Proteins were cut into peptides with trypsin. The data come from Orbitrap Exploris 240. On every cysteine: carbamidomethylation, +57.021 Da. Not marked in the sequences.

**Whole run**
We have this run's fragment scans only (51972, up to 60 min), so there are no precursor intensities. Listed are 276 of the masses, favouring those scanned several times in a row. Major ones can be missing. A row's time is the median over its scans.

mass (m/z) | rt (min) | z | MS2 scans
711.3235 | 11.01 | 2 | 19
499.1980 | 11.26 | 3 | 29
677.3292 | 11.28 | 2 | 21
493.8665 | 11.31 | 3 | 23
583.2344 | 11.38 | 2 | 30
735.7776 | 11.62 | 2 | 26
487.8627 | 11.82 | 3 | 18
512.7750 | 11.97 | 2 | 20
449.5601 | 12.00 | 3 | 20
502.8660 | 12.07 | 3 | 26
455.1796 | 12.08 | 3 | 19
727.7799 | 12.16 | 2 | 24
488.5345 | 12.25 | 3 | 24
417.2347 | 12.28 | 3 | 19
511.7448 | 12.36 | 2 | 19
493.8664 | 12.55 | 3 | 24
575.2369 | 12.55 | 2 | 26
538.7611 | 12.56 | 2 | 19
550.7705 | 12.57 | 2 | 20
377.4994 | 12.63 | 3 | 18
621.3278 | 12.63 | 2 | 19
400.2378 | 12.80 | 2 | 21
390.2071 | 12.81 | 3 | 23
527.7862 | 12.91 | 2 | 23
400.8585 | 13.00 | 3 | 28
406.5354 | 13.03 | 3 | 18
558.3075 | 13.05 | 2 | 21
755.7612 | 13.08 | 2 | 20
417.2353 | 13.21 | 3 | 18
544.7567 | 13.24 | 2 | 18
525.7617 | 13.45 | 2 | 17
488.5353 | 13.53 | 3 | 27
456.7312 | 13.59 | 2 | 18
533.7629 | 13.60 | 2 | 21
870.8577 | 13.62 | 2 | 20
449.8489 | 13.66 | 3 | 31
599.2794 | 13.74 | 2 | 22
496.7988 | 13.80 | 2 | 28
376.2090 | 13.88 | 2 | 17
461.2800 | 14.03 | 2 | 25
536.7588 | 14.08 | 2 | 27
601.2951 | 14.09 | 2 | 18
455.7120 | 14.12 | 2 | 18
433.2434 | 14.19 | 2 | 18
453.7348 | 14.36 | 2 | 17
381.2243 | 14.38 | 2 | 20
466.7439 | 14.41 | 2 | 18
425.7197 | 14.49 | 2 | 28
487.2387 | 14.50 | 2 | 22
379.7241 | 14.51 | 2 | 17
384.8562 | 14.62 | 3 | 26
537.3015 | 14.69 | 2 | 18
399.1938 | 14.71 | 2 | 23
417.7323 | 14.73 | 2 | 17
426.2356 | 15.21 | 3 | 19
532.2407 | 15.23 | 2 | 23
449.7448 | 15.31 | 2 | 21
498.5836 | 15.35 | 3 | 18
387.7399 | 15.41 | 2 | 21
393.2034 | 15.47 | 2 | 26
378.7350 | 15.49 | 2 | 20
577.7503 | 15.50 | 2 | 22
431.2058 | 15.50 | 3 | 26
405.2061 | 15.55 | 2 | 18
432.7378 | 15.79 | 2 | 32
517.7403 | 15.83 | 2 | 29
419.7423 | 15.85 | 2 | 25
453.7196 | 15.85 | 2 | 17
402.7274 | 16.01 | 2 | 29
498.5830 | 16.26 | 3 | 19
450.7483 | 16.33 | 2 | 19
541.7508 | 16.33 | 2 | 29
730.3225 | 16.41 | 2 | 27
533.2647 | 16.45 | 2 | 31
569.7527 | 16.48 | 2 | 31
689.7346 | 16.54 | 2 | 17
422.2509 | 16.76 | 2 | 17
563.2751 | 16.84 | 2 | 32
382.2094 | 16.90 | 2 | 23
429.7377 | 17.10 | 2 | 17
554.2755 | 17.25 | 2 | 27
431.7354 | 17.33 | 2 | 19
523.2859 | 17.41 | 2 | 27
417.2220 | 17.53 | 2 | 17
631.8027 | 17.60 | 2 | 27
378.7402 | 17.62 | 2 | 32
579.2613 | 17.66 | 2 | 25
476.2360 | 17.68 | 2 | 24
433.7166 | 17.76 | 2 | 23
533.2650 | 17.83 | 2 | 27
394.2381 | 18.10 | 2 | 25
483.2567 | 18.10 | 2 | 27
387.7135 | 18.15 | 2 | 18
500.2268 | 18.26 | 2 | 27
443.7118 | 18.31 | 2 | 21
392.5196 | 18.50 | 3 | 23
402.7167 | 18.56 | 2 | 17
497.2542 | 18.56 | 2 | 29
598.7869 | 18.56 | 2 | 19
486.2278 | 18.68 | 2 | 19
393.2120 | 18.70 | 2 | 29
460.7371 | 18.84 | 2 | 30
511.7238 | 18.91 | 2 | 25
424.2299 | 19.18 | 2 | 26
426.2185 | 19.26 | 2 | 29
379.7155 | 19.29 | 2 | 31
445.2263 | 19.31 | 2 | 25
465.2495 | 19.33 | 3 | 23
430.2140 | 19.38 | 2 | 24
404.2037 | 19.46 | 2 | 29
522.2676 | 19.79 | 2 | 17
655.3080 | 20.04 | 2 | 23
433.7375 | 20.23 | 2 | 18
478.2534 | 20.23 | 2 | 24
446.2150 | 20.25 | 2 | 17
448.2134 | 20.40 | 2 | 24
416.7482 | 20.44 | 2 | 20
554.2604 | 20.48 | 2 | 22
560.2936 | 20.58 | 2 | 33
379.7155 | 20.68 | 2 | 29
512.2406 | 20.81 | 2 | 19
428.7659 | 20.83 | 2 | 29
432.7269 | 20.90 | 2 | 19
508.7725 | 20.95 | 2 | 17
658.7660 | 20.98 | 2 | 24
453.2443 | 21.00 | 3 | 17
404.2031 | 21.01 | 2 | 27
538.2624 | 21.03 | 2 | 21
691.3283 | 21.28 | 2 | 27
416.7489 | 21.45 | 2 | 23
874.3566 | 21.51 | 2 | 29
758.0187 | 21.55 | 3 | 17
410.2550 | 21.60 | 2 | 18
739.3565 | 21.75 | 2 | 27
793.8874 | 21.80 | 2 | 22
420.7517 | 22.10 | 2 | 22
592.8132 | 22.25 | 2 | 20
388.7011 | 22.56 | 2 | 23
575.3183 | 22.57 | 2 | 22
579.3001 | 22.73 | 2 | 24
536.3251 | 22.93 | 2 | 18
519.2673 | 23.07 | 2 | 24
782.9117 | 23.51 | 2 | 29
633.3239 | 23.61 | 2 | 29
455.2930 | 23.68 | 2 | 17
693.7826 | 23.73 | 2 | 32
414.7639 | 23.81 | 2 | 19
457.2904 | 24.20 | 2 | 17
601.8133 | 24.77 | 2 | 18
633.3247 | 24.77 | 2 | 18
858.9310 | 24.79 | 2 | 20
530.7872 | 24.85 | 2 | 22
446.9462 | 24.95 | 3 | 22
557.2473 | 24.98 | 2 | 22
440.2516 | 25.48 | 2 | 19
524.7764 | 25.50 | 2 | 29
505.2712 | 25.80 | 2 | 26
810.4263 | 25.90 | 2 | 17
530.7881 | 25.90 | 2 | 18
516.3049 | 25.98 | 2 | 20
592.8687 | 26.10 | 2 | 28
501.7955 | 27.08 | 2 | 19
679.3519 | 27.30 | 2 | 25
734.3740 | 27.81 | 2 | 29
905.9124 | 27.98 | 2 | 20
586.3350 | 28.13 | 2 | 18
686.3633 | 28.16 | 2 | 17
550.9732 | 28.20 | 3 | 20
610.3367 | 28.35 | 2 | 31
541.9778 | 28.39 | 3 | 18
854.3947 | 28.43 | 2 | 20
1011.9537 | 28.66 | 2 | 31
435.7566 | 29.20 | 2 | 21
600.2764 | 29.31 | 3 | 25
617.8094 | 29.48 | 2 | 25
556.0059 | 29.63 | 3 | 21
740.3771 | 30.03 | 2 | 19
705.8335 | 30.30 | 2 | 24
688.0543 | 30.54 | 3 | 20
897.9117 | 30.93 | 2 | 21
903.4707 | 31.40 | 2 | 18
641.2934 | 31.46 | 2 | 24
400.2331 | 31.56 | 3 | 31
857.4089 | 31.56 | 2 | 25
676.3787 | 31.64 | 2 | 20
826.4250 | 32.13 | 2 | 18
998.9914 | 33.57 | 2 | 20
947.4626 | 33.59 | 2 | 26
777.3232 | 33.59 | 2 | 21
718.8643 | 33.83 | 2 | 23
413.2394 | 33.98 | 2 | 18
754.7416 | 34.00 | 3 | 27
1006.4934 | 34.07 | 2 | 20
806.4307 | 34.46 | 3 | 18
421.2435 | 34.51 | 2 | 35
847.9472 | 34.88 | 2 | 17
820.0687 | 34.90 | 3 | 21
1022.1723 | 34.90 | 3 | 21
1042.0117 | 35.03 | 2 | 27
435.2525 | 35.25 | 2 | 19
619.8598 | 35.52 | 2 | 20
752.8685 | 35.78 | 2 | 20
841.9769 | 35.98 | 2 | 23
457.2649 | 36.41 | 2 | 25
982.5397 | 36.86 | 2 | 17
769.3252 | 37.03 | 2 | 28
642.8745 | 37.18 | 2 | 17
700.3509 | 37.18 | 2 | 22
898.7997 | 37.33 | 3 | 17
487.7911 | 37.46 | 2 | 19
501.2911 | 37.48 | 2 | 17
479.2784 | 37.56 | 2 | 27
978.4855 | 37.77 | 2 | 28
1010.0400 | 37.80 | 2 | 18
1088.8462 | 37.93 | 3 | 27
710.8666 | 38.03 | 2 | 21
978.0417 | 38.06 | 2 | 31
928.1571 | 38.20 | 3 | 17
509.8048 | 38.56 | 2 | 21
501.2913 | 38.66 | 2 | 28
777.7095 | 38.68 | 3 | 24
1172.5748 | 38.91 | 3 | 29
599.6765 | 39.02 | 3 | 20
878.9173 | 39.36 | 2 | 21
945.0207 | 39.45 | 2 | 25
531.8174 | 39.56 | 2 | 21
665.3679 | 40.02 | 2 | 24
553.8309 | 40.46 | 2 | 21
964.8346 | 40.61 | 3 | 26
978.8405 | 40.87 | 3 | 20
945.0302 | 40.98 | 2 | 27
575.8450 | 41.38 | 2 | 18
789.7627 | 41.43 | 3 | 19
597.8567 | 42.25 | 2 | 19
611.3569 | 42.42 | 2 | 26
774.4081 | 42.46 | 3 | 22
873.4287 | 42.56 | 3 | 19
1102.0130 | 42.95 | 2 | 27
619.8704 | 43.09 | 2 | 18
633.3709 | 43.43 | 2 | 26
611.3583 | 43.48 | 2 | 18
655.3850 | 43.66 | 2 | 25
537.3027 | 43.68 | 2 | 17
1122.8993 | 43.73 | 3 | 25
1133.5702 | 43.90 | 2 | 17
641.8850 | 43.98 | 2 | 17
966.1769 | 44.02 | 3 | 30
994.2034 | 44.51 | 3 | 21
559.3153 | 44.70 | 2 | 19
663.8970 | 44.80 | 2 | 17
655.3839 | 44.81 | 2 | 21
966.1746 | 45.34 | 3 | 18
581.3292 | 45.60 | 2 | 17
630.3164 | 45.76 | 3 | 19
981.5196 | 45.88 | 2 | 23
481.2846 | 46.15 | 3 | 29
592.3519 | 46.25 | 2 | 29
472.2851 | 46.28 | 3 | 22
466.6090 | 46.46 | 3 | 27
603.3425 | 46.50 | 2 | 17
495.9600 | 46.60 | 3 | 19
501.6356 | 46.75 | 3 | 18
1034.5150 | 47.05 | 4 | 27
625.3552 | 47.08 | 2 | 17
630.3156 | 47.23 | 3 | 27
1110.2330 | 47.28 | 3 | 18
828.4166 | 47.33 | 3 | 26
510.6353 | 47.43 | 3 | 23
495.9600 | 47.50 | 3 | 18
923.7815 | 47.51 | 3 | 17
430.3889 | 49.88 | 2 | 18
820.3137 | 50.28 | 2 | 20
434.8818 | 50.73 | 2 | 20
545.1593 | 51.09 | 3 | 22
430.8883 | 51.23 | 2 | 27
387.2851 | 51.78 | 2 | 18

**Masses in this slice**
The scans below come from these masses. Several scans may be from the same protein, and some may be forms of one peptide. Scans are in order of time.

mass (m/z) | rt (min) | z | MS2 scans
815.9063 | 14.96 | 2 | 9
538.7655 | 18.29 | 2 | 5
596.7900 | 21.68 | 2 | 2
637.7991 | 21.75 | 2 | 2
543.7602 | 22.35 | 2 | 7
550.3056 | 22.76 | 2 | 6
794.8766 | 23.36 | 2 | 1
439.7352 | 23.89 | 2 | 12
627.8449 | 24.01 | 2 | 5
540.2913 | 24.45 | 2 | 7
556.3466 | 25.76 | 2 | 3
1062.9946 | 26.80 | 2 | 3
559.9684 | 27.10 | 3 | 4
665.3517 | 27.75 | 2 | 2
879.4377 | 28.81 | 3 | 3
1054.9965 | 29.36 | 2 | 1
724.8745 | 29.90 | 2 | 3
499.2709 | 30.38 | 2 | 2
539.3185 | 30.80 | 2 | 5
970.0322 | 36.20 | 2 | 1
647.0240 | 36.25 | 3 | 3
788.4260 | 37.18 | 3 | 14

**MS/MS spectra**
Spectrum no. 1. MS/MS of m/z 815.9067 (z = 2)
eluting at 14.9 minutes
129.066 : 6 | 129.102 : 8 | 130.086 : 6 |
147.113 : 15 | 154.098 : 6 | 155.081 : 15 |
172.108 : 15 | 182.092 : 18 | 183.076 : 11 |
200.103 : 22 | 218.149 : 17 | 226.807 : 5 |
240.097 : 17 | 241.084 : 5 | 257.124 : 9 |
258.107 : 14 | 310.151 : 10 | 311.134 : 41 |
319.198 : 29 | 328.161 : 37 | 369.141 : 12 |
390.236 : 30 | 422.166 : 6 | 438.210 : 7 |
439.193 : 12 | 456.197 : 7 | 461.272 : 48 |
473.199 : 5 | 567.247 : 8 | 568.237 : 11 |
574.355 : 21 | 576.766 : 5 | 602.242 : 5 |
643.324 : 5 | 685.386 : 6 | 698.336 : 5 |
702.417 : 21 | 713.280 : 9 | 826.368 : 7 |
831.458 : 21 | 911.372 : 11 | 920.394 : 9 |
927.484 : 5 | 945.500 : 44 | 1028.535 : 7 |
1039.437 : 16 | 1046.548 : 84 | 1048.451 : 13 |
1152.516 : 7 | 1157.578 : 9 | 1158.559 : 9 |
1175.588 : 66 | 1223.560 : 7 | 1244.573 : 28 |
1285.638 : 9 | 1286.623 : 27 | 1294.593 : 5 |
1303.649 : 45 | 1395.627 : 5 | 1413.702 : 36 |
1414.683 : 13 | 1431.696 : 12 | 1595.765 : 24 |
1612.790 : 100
Best hit: QAQQETNEQIAATAK, 99%
Fragment matches: 1046.548 = y(10), 1175.588 = y(11), 461.272 = y(5), 1303.649 = y(12), 945.500 = y(9), 311.134 = b(3)-17, 328.161 = b(3), 1413.702 = y(13)-18, 390.236 = y(4), 319.198 = y(3), 1286.623 = y(12)-17, 200.103 = b(2), 831.458 = y(8), 702.417 = y(7), 574.355 = y(6), 182.092 = b(2)-18, 240.097 = int(QE-18), 218.149 = y(2), 1039.437 = b(9)-18, 172.108 = a(2), 147.113 = y(1), 258.107 = int(QE), 1414.683 = y(13)-17, 1431.696 = y(13), 439.193 = b(4)-17, 568.237 = b(5)-17, 183.076 = b(2)-17, 310.151 = b(3)-18, 1285.638 = y(12)-18, 257.124 = int(QQ), 1157.578 = y(11)-18, 1158.559 = y(11)-17, 129.102 = y(1)-18, 567.247 = b(5)-18, 1028.535 = y(10)-18, 438.210 = b(4)-18, 1223.560 = b(11)-18, 1152.516 = b(10)-18, 685.386 = y(7)-17, 130.086 = y(1)-17, 643.324 = y(12)-18^2, 473.199 = int(QETN), 1294.593 = b(12)-18, 927.484 = y(9)-18

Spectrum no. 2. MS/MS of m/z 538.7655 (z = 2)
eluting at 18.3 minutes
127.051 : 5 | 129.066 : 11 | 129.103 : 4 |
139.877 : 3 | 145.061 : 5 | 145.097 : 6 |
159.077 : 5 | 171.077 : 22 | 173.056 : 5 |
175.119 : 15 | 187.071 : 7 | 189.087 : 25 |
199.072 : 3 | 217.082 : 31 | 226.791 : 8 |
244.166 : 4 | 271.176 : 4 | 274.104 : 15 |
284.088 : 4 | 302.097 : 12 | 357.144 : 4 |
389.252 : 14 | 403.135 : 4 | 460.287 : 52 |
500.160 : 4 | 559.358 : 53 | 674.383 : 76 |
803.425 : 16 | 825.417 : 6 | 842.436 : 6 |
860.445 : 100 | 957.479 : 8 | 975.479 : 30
Best hit: TDGEDVATLR, 99%
Fragment matches: 860.445 = y(8), 674.383 = y(6), 559.358 = y(5), 460.287 = y(4), 217.082 = b(2), 975.479 = y(9), 189.087 = a(2), 803.425 = y(7), 274.104 = b(3), 175.119 = y(1), 389.252 = y(3), 302.097 = int(DGE), 187.071 = int(GE), 842.436 = y(8)-18, 173.056 = int(DG), 145.061 = int(DG-28), 159.077 = int(GE-28), 500.160 = b(5)-18, 284.088 = int(DGE-18), 271.176 = y(2)-17, 199.072 = b(2)-18

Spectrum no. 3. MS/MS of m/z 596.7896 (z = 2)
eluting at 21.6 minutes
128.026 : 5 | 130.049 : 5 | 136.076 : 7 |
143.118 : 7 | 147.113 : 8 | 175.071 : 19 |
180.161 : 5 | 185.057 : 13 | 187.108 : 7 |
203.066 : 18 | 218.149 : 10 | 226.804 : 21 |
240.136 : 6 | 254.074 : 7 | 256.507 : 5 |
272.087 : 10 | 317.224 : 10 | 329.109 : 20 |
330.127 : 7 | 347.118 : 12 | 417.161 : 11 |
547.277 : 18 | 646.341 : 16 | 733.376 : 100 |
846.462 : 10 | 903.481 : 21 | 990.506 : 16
Best hit: DSSGISVDDVAK, 99%
Fragment matches: 733.376 = y(7), 903.481 = y(9), 329.109 = b(4)-18, 175.071 = a(2), 547.277 = y(5), 203.066 = b(2), 646.341 = y(6), 990.506 = y(10), 185.057 = b(2)-18, 347.118 = b(4), 417.161 = int(SVDD), 272.087 = b(3)-18, 218.149 = y(2), 846.462 = y(8), 317.224 = y(3), 147.113 = y(1), 187.108 = int(SV)

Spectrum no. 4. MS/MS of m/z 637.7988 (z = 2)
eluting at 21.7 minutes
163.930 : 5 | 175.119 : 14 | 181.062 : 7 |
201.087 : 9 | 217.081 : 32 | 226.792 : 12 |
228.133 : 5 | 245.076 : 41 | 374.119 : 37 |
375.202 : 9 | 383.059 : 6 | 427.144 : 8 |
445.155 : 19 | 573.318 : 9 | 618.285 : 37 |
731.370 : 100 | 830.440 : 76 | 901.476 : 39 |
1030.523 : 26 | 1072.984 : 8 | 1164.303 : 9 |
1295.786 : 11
Best hit: DEEAVLNEAER, 99%
Fragment matches: 731.370 = y(6), 830.440 = y(7), 245.076 = b(2), 901.476 = y(8), 374.119 = b(3), 618.285 = y(5), 217.081 = a(2), 1030.523 = y(9), 445.155 = b(4), 175.119 = y(1), 201.087 = int(EA), 375.202 = y(3), 427.144 = b(4)-18, 228.133 = int(LN)

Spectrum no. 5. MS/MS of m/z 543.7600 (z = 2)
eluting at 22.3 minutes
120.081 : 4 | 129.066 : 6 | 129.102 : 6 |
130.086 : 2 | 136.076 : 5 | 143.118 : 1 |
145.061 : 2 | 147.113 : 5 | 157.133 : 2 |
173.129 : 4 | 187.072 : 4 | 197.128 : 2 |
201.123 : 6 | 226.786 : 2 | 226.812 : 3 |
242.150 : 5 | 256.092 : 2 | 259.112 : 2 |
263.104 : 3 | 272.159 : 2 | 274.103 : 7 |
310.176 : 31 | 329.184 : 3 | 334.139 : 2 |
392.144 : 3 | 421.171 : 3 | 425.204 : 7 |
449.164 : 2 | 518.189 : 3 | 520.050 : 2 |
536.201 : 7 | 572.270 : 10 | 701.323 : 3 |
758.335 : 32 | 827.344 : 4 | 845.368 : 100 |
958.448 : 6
Best hit: GAISGEFDYK, 99%
Fragment matches: 845.368 = y(7), 758.335 = y(6), 310.176 = y(2), 572.270 = y(4), 274.103 = int(SGE), 425.204 = y(3), 201.123 = int(IS), 129.102 = y(1)-18, 129.066 = b(2), 958.448 = y(8), 242.150 = b(3), 147.113 = y(1), 136.076 = immonium Y, 187.072 = int(GE), 173.129 = int(IS-28), 120.081 = immonium F, 392.144 = int(EFD), 421.171 = int(SGEF), 263.104 = int(FD), 329.184 = b(4), 334.139 = int(GEF), 449.164 = int(GEFD), 130.086 = y(1)-17, 145.061 = int(SG), 272.159 = int(AIS), 256.092 = int(SGE-18)

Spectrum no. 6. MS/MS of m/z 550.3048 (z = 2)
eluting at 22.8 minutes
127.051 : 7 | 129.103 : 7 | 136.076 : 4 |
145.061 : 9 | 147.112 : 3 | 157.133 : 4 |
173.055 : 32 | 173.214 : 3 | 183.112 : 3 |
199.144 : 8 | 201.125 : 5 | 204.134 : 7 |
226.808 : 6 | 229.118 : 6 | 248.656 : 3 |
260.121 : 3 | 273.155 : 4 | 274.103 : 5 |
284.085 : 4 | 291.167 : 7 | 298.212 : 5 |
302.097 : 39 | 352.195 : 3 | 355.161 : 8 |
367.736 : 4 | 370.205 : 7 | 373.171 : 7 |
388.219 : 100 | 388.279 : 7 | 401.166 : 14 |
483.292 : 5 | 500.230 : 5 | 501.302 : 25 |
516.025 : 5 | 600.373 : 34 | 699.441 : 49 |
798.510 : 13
Best hit: GDEVVVLPSGK, 99%
Fragment matches: 388.219 = y(4), 699.441 = y(7), 302.097 = b(3), 600.373 = y(6), 173.055 = b(2), 501.302 = y(5), 401.166 = b(4), 798.510 = y(8), 145.061 = a(2), 199.144 = int(VV), 370.205 = y(4)-18, 291.167 = y(3), 373.171 = a(4), 129.103 = y(1)-18, 204.134 = y(2), 229.118 = int(EV), 274.103 = a(3), 500.230 = b(5), 201.125 = int(EV-28), 298.212 = int(VVV), 483.292 = y(5)-18, 273.155 = y(3)-18, 284.085 = b(3)-18, 147.112 = y(1)

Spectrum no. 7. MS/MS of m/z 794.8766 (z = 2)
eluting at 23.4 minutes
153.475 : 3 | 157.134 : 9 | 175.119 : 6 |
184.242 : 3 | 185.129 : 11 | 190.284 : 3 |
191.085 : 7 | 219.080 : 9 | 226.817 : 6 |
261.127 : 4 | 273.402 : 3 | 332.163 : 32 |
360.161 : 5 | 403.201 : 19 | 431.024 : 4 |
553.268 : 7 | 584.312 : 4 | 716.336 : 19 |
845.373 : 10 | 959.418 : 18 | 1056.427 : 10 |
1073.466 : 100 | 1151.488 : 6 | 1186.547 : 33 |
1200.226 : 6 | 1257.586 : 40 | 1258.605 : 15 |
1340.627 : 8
Best hit: ALM(+15.99)AINNEYTNYR, 99%
Fragment matches: 1073.466 = y(8), 1257.586 = y(10), 1186.547 = y(9), 332.163 = b(3), 403.201 = b(4), 716.336 = y(5), 959.418 = y(7), 185.129 = b(2), 1056.427 = y(8)-17, 845.373 = y(6), 219.080 = int(M(+15.99)A), 157.134 = a(2), 1340.627 = y(11)-64, 553.268 = y(4), 191.085 = int(M(+15.99)A-28), 175.119 = y(1), 261.127 = int(LM(+15.99))

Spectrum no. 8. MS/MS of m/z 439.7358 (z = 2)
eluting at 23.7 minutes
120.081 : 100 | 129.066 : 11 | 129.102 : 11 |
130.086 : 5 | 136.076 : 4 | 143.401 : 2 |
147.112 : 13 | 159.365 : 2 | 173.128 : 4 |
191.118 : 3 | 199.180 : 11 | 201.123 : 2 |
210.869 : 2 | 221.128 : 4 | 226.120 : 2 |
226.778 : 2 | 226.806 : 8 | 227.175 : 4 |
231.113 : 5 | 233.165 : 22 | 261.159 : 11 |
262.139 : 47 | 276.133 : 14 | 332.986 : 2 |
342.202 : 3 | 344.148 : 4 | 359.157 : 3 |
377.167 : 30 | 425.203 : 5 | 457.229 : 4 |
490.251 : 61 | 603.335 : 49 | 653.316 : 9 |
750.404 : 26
Best hit: GAFLIDDK, 99%
Fragment matches: 120.081 = immonium F, 490.251 = y(4), 603.335 = y(5), 262.139 = y(2), 377.167 = y(3), 750.404 = y(6), 233.165 = int(FL-28), 276.133 = b(3), 147.112 = y(1), 261.159 = int(FL), 129.066 = b(2), 199.180 = int(LI-28), 129.102 = y(1)-18, 130.086 = y(1)-17, 344.148 = int(IDD), 457.229 = int(LIDD), 227.175 = int(LI), 342.202 = int(LID), 359.157 = y(3)-18

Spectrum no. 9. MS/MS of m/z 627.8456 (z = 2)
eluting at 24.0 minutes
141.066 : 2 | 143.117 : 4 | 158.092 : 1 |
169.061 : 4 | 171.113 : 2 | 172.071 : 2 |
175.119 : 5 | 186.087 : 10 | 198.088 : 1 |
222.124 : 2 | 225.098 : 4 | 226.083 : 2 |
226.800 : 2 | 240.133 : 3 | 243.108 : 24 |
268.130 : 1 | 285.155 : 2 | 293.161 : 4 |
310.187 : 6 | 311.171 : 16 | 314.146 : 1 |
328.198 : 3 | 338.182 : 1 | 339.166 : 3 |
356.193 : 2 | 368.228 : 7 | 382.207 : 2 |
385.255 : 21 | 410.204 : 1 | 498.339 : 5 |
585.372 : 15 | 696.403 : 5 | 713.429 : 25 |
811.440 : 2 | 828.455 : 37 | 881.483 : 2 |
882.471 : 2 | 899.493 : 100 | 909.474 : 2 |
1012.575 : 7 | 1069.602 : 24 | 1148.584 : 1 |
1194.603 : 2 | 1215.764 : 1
Best hit: QNLRDALAASVP, 45%
Fragment matches: 899.493 = y(9), 243.108 = b(2), 1012.575 = y(10), 225.098 = b(2)-18, 328.198 = a(3), 339.166 = b(3)-17, 882.471 = b(8), 356.193 = b(3), 881.483 = y(9)-18, 226.083 = b(2)-17, 811.440 = b(7), 338.182 = b(3)-18

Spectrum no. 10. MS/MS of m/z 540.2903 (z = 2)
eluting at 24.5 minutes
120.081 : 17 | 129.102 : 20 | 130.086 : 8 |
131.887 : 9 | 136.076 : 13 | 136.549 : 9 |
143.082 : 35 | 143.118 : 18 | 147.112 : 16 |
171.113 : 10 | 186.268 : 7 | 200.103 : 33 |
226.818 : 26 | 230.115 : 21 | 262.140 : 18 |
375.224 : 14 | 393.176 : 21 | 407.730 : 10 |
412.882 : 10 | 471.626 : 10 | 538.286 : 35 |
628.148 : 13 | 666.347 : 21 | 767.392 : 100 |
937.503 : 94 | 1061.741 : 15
Best hit: AAGLTQYLDK, 99%
Fragment matches: 767.392 = y(6), 937.503 = y(8), 143.082 = b(2), 538.286 = y(4), 200.103 = b(3), 230.115 = int(TQ), 666.347 = y(5), 393.176 = int(TQY), 129.102 = y(1)-18, 143.118 = int(GL-28), 262.140 = y(2), 147.112 = y(1), 375.224 = y(3), 136.076 = immonium Y, 171.113 = int(GL), 130.086 = y(1)-17

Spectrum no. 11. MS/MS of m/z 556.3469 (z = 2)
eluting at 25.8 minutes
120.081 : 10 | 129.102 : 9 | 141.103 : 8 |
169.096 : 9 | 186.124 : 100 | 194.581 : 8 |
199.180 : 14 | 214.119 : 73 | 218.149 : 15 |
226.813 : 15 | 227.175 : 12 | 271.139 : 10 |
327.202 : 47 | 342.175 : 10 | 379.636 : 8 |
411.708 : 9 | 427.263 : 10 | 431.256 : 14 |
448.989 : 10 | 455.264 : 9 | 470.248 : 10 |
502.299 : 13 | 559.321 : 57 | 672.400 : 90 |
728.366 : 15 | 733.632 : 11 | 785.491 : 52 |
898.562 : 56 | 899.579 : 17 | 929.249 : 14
Best hit: NVLIIGAGGVAK, 99%
Fragment matches: 186.124 = a(2), 672.400 = y(8), 214.119 = b(2), 559.321 = y(7), 898.562 = y(10), 785.491 = y(9), 327.202 = b(3), 218.149 = y(2), 199.180 = int(LI-28), 431.256 = y(5), 502.299 = y(6), 227.175 = int(LI), 129.102 = y(1)-18

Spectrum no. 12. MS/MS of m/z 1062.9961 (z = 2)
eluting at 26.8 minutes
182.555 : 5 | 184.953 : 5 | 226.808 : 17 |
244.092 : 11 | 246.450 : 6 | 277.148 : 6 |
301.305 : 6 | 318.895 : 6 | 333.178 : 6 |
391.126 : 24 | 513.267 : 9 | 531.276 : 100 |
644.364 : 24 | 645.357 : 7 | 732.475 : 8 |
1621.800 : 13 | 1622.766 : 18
Best hit: NEM(+15.99)LGGEEGGNTLYIPTGEK, 90%
Fragment matches: 531.276 = y(5), 391.126 = b(3), 644.364 = y(6), 1621.800 = y(16), 244.092 = b(2), 513.267 = y(5)-18, 333.178 = y(3)

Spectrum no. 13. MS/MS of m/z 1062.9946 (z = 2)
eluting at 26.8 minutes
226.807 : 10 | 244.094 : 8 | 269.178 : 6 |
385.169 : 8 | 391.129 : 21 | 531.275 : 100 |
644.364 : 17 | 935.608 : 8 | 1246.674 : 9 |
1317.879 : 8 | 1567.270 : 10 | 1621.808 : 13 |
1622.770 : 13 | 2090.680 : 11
The same precursor as scan 12 and at about the same time. Recurring here: that scan's b(2), b(3), y(5) and y(6).
Best hit: NEM(+15.99)LGGEEGGNTLYIPTGEK, 60%
Fragment matches: 531.275 = y(5), 391.129 = b(3), 644.364 = y(6), 244.094 = b(2), 385.169 = int(PTGE)

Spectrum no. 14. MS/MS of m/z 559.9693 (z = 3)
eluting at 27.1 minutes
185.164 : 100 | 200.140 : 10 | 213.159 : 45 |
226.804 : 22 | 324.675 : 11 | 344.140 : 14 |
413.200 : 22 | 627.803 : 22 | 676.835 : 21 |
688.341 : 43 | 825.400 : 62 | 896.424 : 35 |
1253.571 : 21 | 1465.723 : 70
Best hit: LVLVDELAHSNAPGSR, 90%
Fragment matches: 185.164 = a(2), 1465.723 = y(14), 825.400 = y(8), 213.159 = b(2), 688.341 = y(7), 896.424 = y(9), 413.200 = y(8)^2, 676.835 = y(13)^2, 1253.571 = y(12)

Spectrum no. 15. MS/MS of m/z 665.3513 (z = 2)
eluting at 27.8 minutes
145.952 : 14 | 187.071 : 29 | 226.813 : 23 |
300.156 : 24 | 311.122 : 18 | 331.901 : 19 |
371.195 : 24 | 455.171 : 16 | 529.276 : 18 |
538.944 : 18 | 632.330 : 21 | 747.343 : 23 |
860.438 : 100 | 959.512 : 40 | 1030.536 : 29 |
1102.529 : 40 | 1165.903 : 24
Best hit: GEIAVLDIQDEK, 99%
Fragment matches: 860.438 = y(7), 959.512 = y(8), 187.071 = b(2), 1030.536 = y(9), 300.156 = b(3), 371.195 = b(4), 747.343 = y(6), 632.330 = y(5)

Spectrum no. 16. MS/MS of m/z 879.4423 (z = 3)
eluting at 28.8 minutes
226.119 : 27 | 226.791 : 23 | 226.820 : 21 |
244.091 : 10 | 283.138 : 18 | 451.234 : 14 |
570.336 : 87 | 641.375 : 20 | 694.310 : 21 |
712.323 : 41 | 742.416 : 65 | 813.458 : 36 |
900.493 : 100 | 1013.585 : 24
Best hit: ENPQGSVPQAADSNLDLSATAPGQLR, 90%
Fragment matches: 900.493 = y(9), 570.336 = y(5), 742.416 = y(7), 712.323 = b(7), 813.458 = y(8), 226.119 = int(PQ), 1013.585 = y(10), 694.310 = b(7)-18, 641.375 = y(6), 283.138 = int(PQG), 244.091 = b(2)

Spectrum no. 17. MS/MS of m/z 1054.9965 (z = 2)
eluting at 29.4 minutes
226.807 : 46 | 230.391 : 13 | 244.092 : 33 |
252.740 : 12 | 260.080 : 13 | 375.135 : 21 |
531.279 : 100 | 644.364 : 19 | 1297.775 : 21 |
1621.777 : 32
Against scan 12, this peptide measures about 16.00 Da lighter. Shared peaks include that scan's b(2), y(5), y(6) and y(16). Moved by the same mass: that scan's b(3) to 375.135.
Best hit: NEMLGGEEGGNTLYIPTGEK, 90%
Fragment matches: 531.279 = y(5), 244.092 = b(2), 1621.777 = y(16), 375.135 = b(3), 644.364 = y(6)

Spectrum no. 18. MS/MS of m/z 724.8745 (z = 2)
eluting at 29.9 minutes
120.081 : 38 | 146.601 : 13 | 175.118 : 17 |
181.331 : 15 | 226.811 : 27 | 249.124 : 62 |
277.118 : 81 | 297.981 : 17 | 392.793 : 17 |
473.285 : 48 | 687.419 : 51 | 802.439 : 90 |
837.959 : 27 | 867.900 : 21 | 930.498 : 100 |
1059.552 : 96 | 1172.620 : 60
Best hit: FELEQDTLGQIR, 99%
Fragment matches: 930.498 = y(8), 1059.552 = y(9), 802.439 = y(7), 277.118 = b(2), 249.124 = a(2), 1172.620 = y(10), 687.419 = y(6), 473.285 = y(4), 120.081 = immonium F, 175.118 = y(1)

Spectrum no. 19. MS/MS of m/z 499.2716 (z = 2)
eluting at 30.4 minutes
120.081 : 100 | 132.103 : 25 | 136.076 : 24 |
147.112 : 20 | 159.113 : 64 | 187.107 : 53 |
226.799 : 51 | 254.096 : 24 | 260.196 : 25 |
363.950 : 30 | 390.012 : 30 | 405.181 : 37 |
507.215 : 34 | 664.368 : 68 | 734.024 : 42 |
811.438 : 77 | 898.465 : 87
Best hit: VSFGEFALK, 95%
Fragment matches: 120.081 = immonium F, 898.465 = y(8), 811.438 = y(7), 664.368 = y(6), 159.113 = a(2), 187.107 = b(2), 260.196 = y(2), 147.112 = y(1)

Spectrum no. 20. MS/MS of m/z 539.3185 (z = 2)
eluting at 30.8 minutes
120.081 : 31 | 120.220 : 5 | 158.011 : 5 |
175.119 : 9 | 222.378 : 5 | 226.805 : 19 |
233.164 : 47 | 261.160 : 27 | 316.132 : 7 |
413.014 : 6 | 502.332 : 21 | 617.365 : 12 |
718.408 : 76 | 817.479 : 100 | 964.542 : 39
Best hit: IFVTDTILR, 99%
Fragment matches: 817.479 = y(7), 718.408 = y(6), 233.164 = a(2), 964.542 = y(8), 120.081 = immonium F, 261.160 = b(2), 502.332 = y(4), 617.365 = y(5), 175.119 = y(1)

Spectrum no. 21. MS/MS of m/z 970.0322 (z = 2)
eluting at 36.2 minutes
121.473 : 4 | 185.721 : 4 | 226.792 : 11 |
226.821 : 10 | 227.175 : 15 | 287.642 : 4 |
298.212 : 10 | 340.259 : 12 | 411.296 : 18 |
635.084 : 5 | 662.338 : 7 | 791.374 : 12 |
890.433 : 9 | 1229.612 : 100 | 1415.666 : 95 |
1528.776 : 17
Best hit: LLLAIGEPELVETANNSR, 90%
Fragment matches: 1229.612 = y(11), 1415.666 = y(13), 411.296 = b(4), 227.175 = b(2), 340.259 = b(3), 298.212 = int(LLA), 890.433 = y(8)

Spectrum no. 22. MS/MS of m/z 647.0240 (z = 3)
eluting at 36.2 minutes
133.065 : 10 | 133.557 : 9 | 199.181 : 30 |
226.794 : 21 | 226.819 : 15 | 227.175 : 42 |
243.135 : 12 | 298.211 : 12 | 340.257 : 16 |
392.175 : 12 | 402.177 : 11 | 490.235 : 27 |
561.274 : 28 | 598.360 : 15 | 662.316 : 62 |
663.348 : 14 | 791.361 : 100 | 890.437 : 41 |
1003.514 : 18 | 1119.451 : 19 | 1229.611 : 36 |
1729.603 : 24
The same neutral mass as scan 21, at another charge and at about the same time. The peaks in common include that scan's b(2), b(3), y(8) and y(11).
Best hit: LLLAIGEPELVETANNSR, 99%
Fragment matches: 791.361 = y(7), 662.316 = y(6), 227.175 = b(2), 890.437 = y(8), 1229.611 = y(11), 199.181 = a(2), 561.274 = y(5), 490.235 = y(4), 1003.514 = y(9), 340.257 = b(3), 243.135 = int(EL), 298.211 = int(LLA)

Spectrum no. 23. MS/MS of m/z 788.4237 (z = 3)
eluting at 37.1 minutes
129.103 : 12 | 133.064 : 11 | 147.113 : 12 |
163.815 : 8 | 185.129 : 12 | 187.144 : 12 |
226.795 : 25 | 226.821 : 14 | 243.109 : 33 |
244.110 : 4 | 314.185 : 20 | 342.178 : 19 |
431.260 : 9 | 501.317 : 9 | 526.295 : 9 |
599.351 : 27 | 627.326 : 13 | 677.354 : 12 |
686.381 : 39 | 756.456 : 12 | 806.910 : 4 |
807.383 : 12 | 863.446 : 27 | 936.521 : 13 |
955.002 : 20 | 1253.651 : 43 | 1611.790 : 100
Best hit: GANVLALLGDSVTTDHISPAGNIK, 90%
Fragment matches: 1611.790 = y(16), 1253.651 = y(12), 686.381 = y(7), 243.109 = b(3), 599.351 = y(6), 955.002 = y(19)^2, 342.178 = b(4), 936.521 = y(9), 627.326 = y(12)^2, 129.103 = y(1)-18, 147.113 = y(1), 185.129 = int(LA), 431.260 = y(4), 526.295 = b(6)

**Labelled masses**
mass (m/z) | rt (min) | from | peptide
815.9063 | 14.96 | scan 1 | QAQQETNEQIAATAK
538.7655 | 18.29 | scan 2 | TDGEDVATLR
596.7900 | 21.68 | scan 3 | DSSGISVDDVAK
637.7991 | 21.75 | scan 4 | DEEAVLNEAER
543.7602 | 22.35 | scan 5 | GAISGEFDYK
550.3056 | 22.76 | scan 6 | GDEVVVLPSGK
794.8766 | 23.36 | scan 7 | ALM(+15.99)AINNEYTNYR
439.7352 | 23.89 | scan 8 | GAFLIDDK
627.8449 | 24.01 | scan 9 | QNLRDALAASVP (only a guess)
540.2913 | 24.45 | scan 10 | AAGLTQYLDK
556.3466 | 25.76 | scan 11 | NVLIIGAGGVAK
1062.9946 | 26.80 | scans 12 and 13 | NEM(+15.99)LGGEEGGNTLYIPTGEK
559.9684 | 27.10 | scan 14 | LVLVDELAHSNAPGSR
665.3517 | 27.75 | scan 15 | GEIAVLDIQDEK
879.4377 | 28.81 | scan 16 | ENPQGSVPQAADSNLDLSATAPGQLR
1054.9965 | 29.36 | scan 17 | NEMLGGEEGGNTLYIPTGEK
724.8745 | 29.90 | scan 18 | FELEQDTLGQIR
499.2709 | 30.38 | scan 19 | VSFGEFALK
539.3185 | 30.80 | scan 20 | IFVTDTILR
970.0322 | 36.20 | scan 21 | LLLAIGEPELVETANNSR
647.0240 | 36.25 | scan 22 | LLLAIGEPELVETANNSR
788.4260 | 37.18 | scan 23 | GANVLALLGDSVTTDHISPAGNIK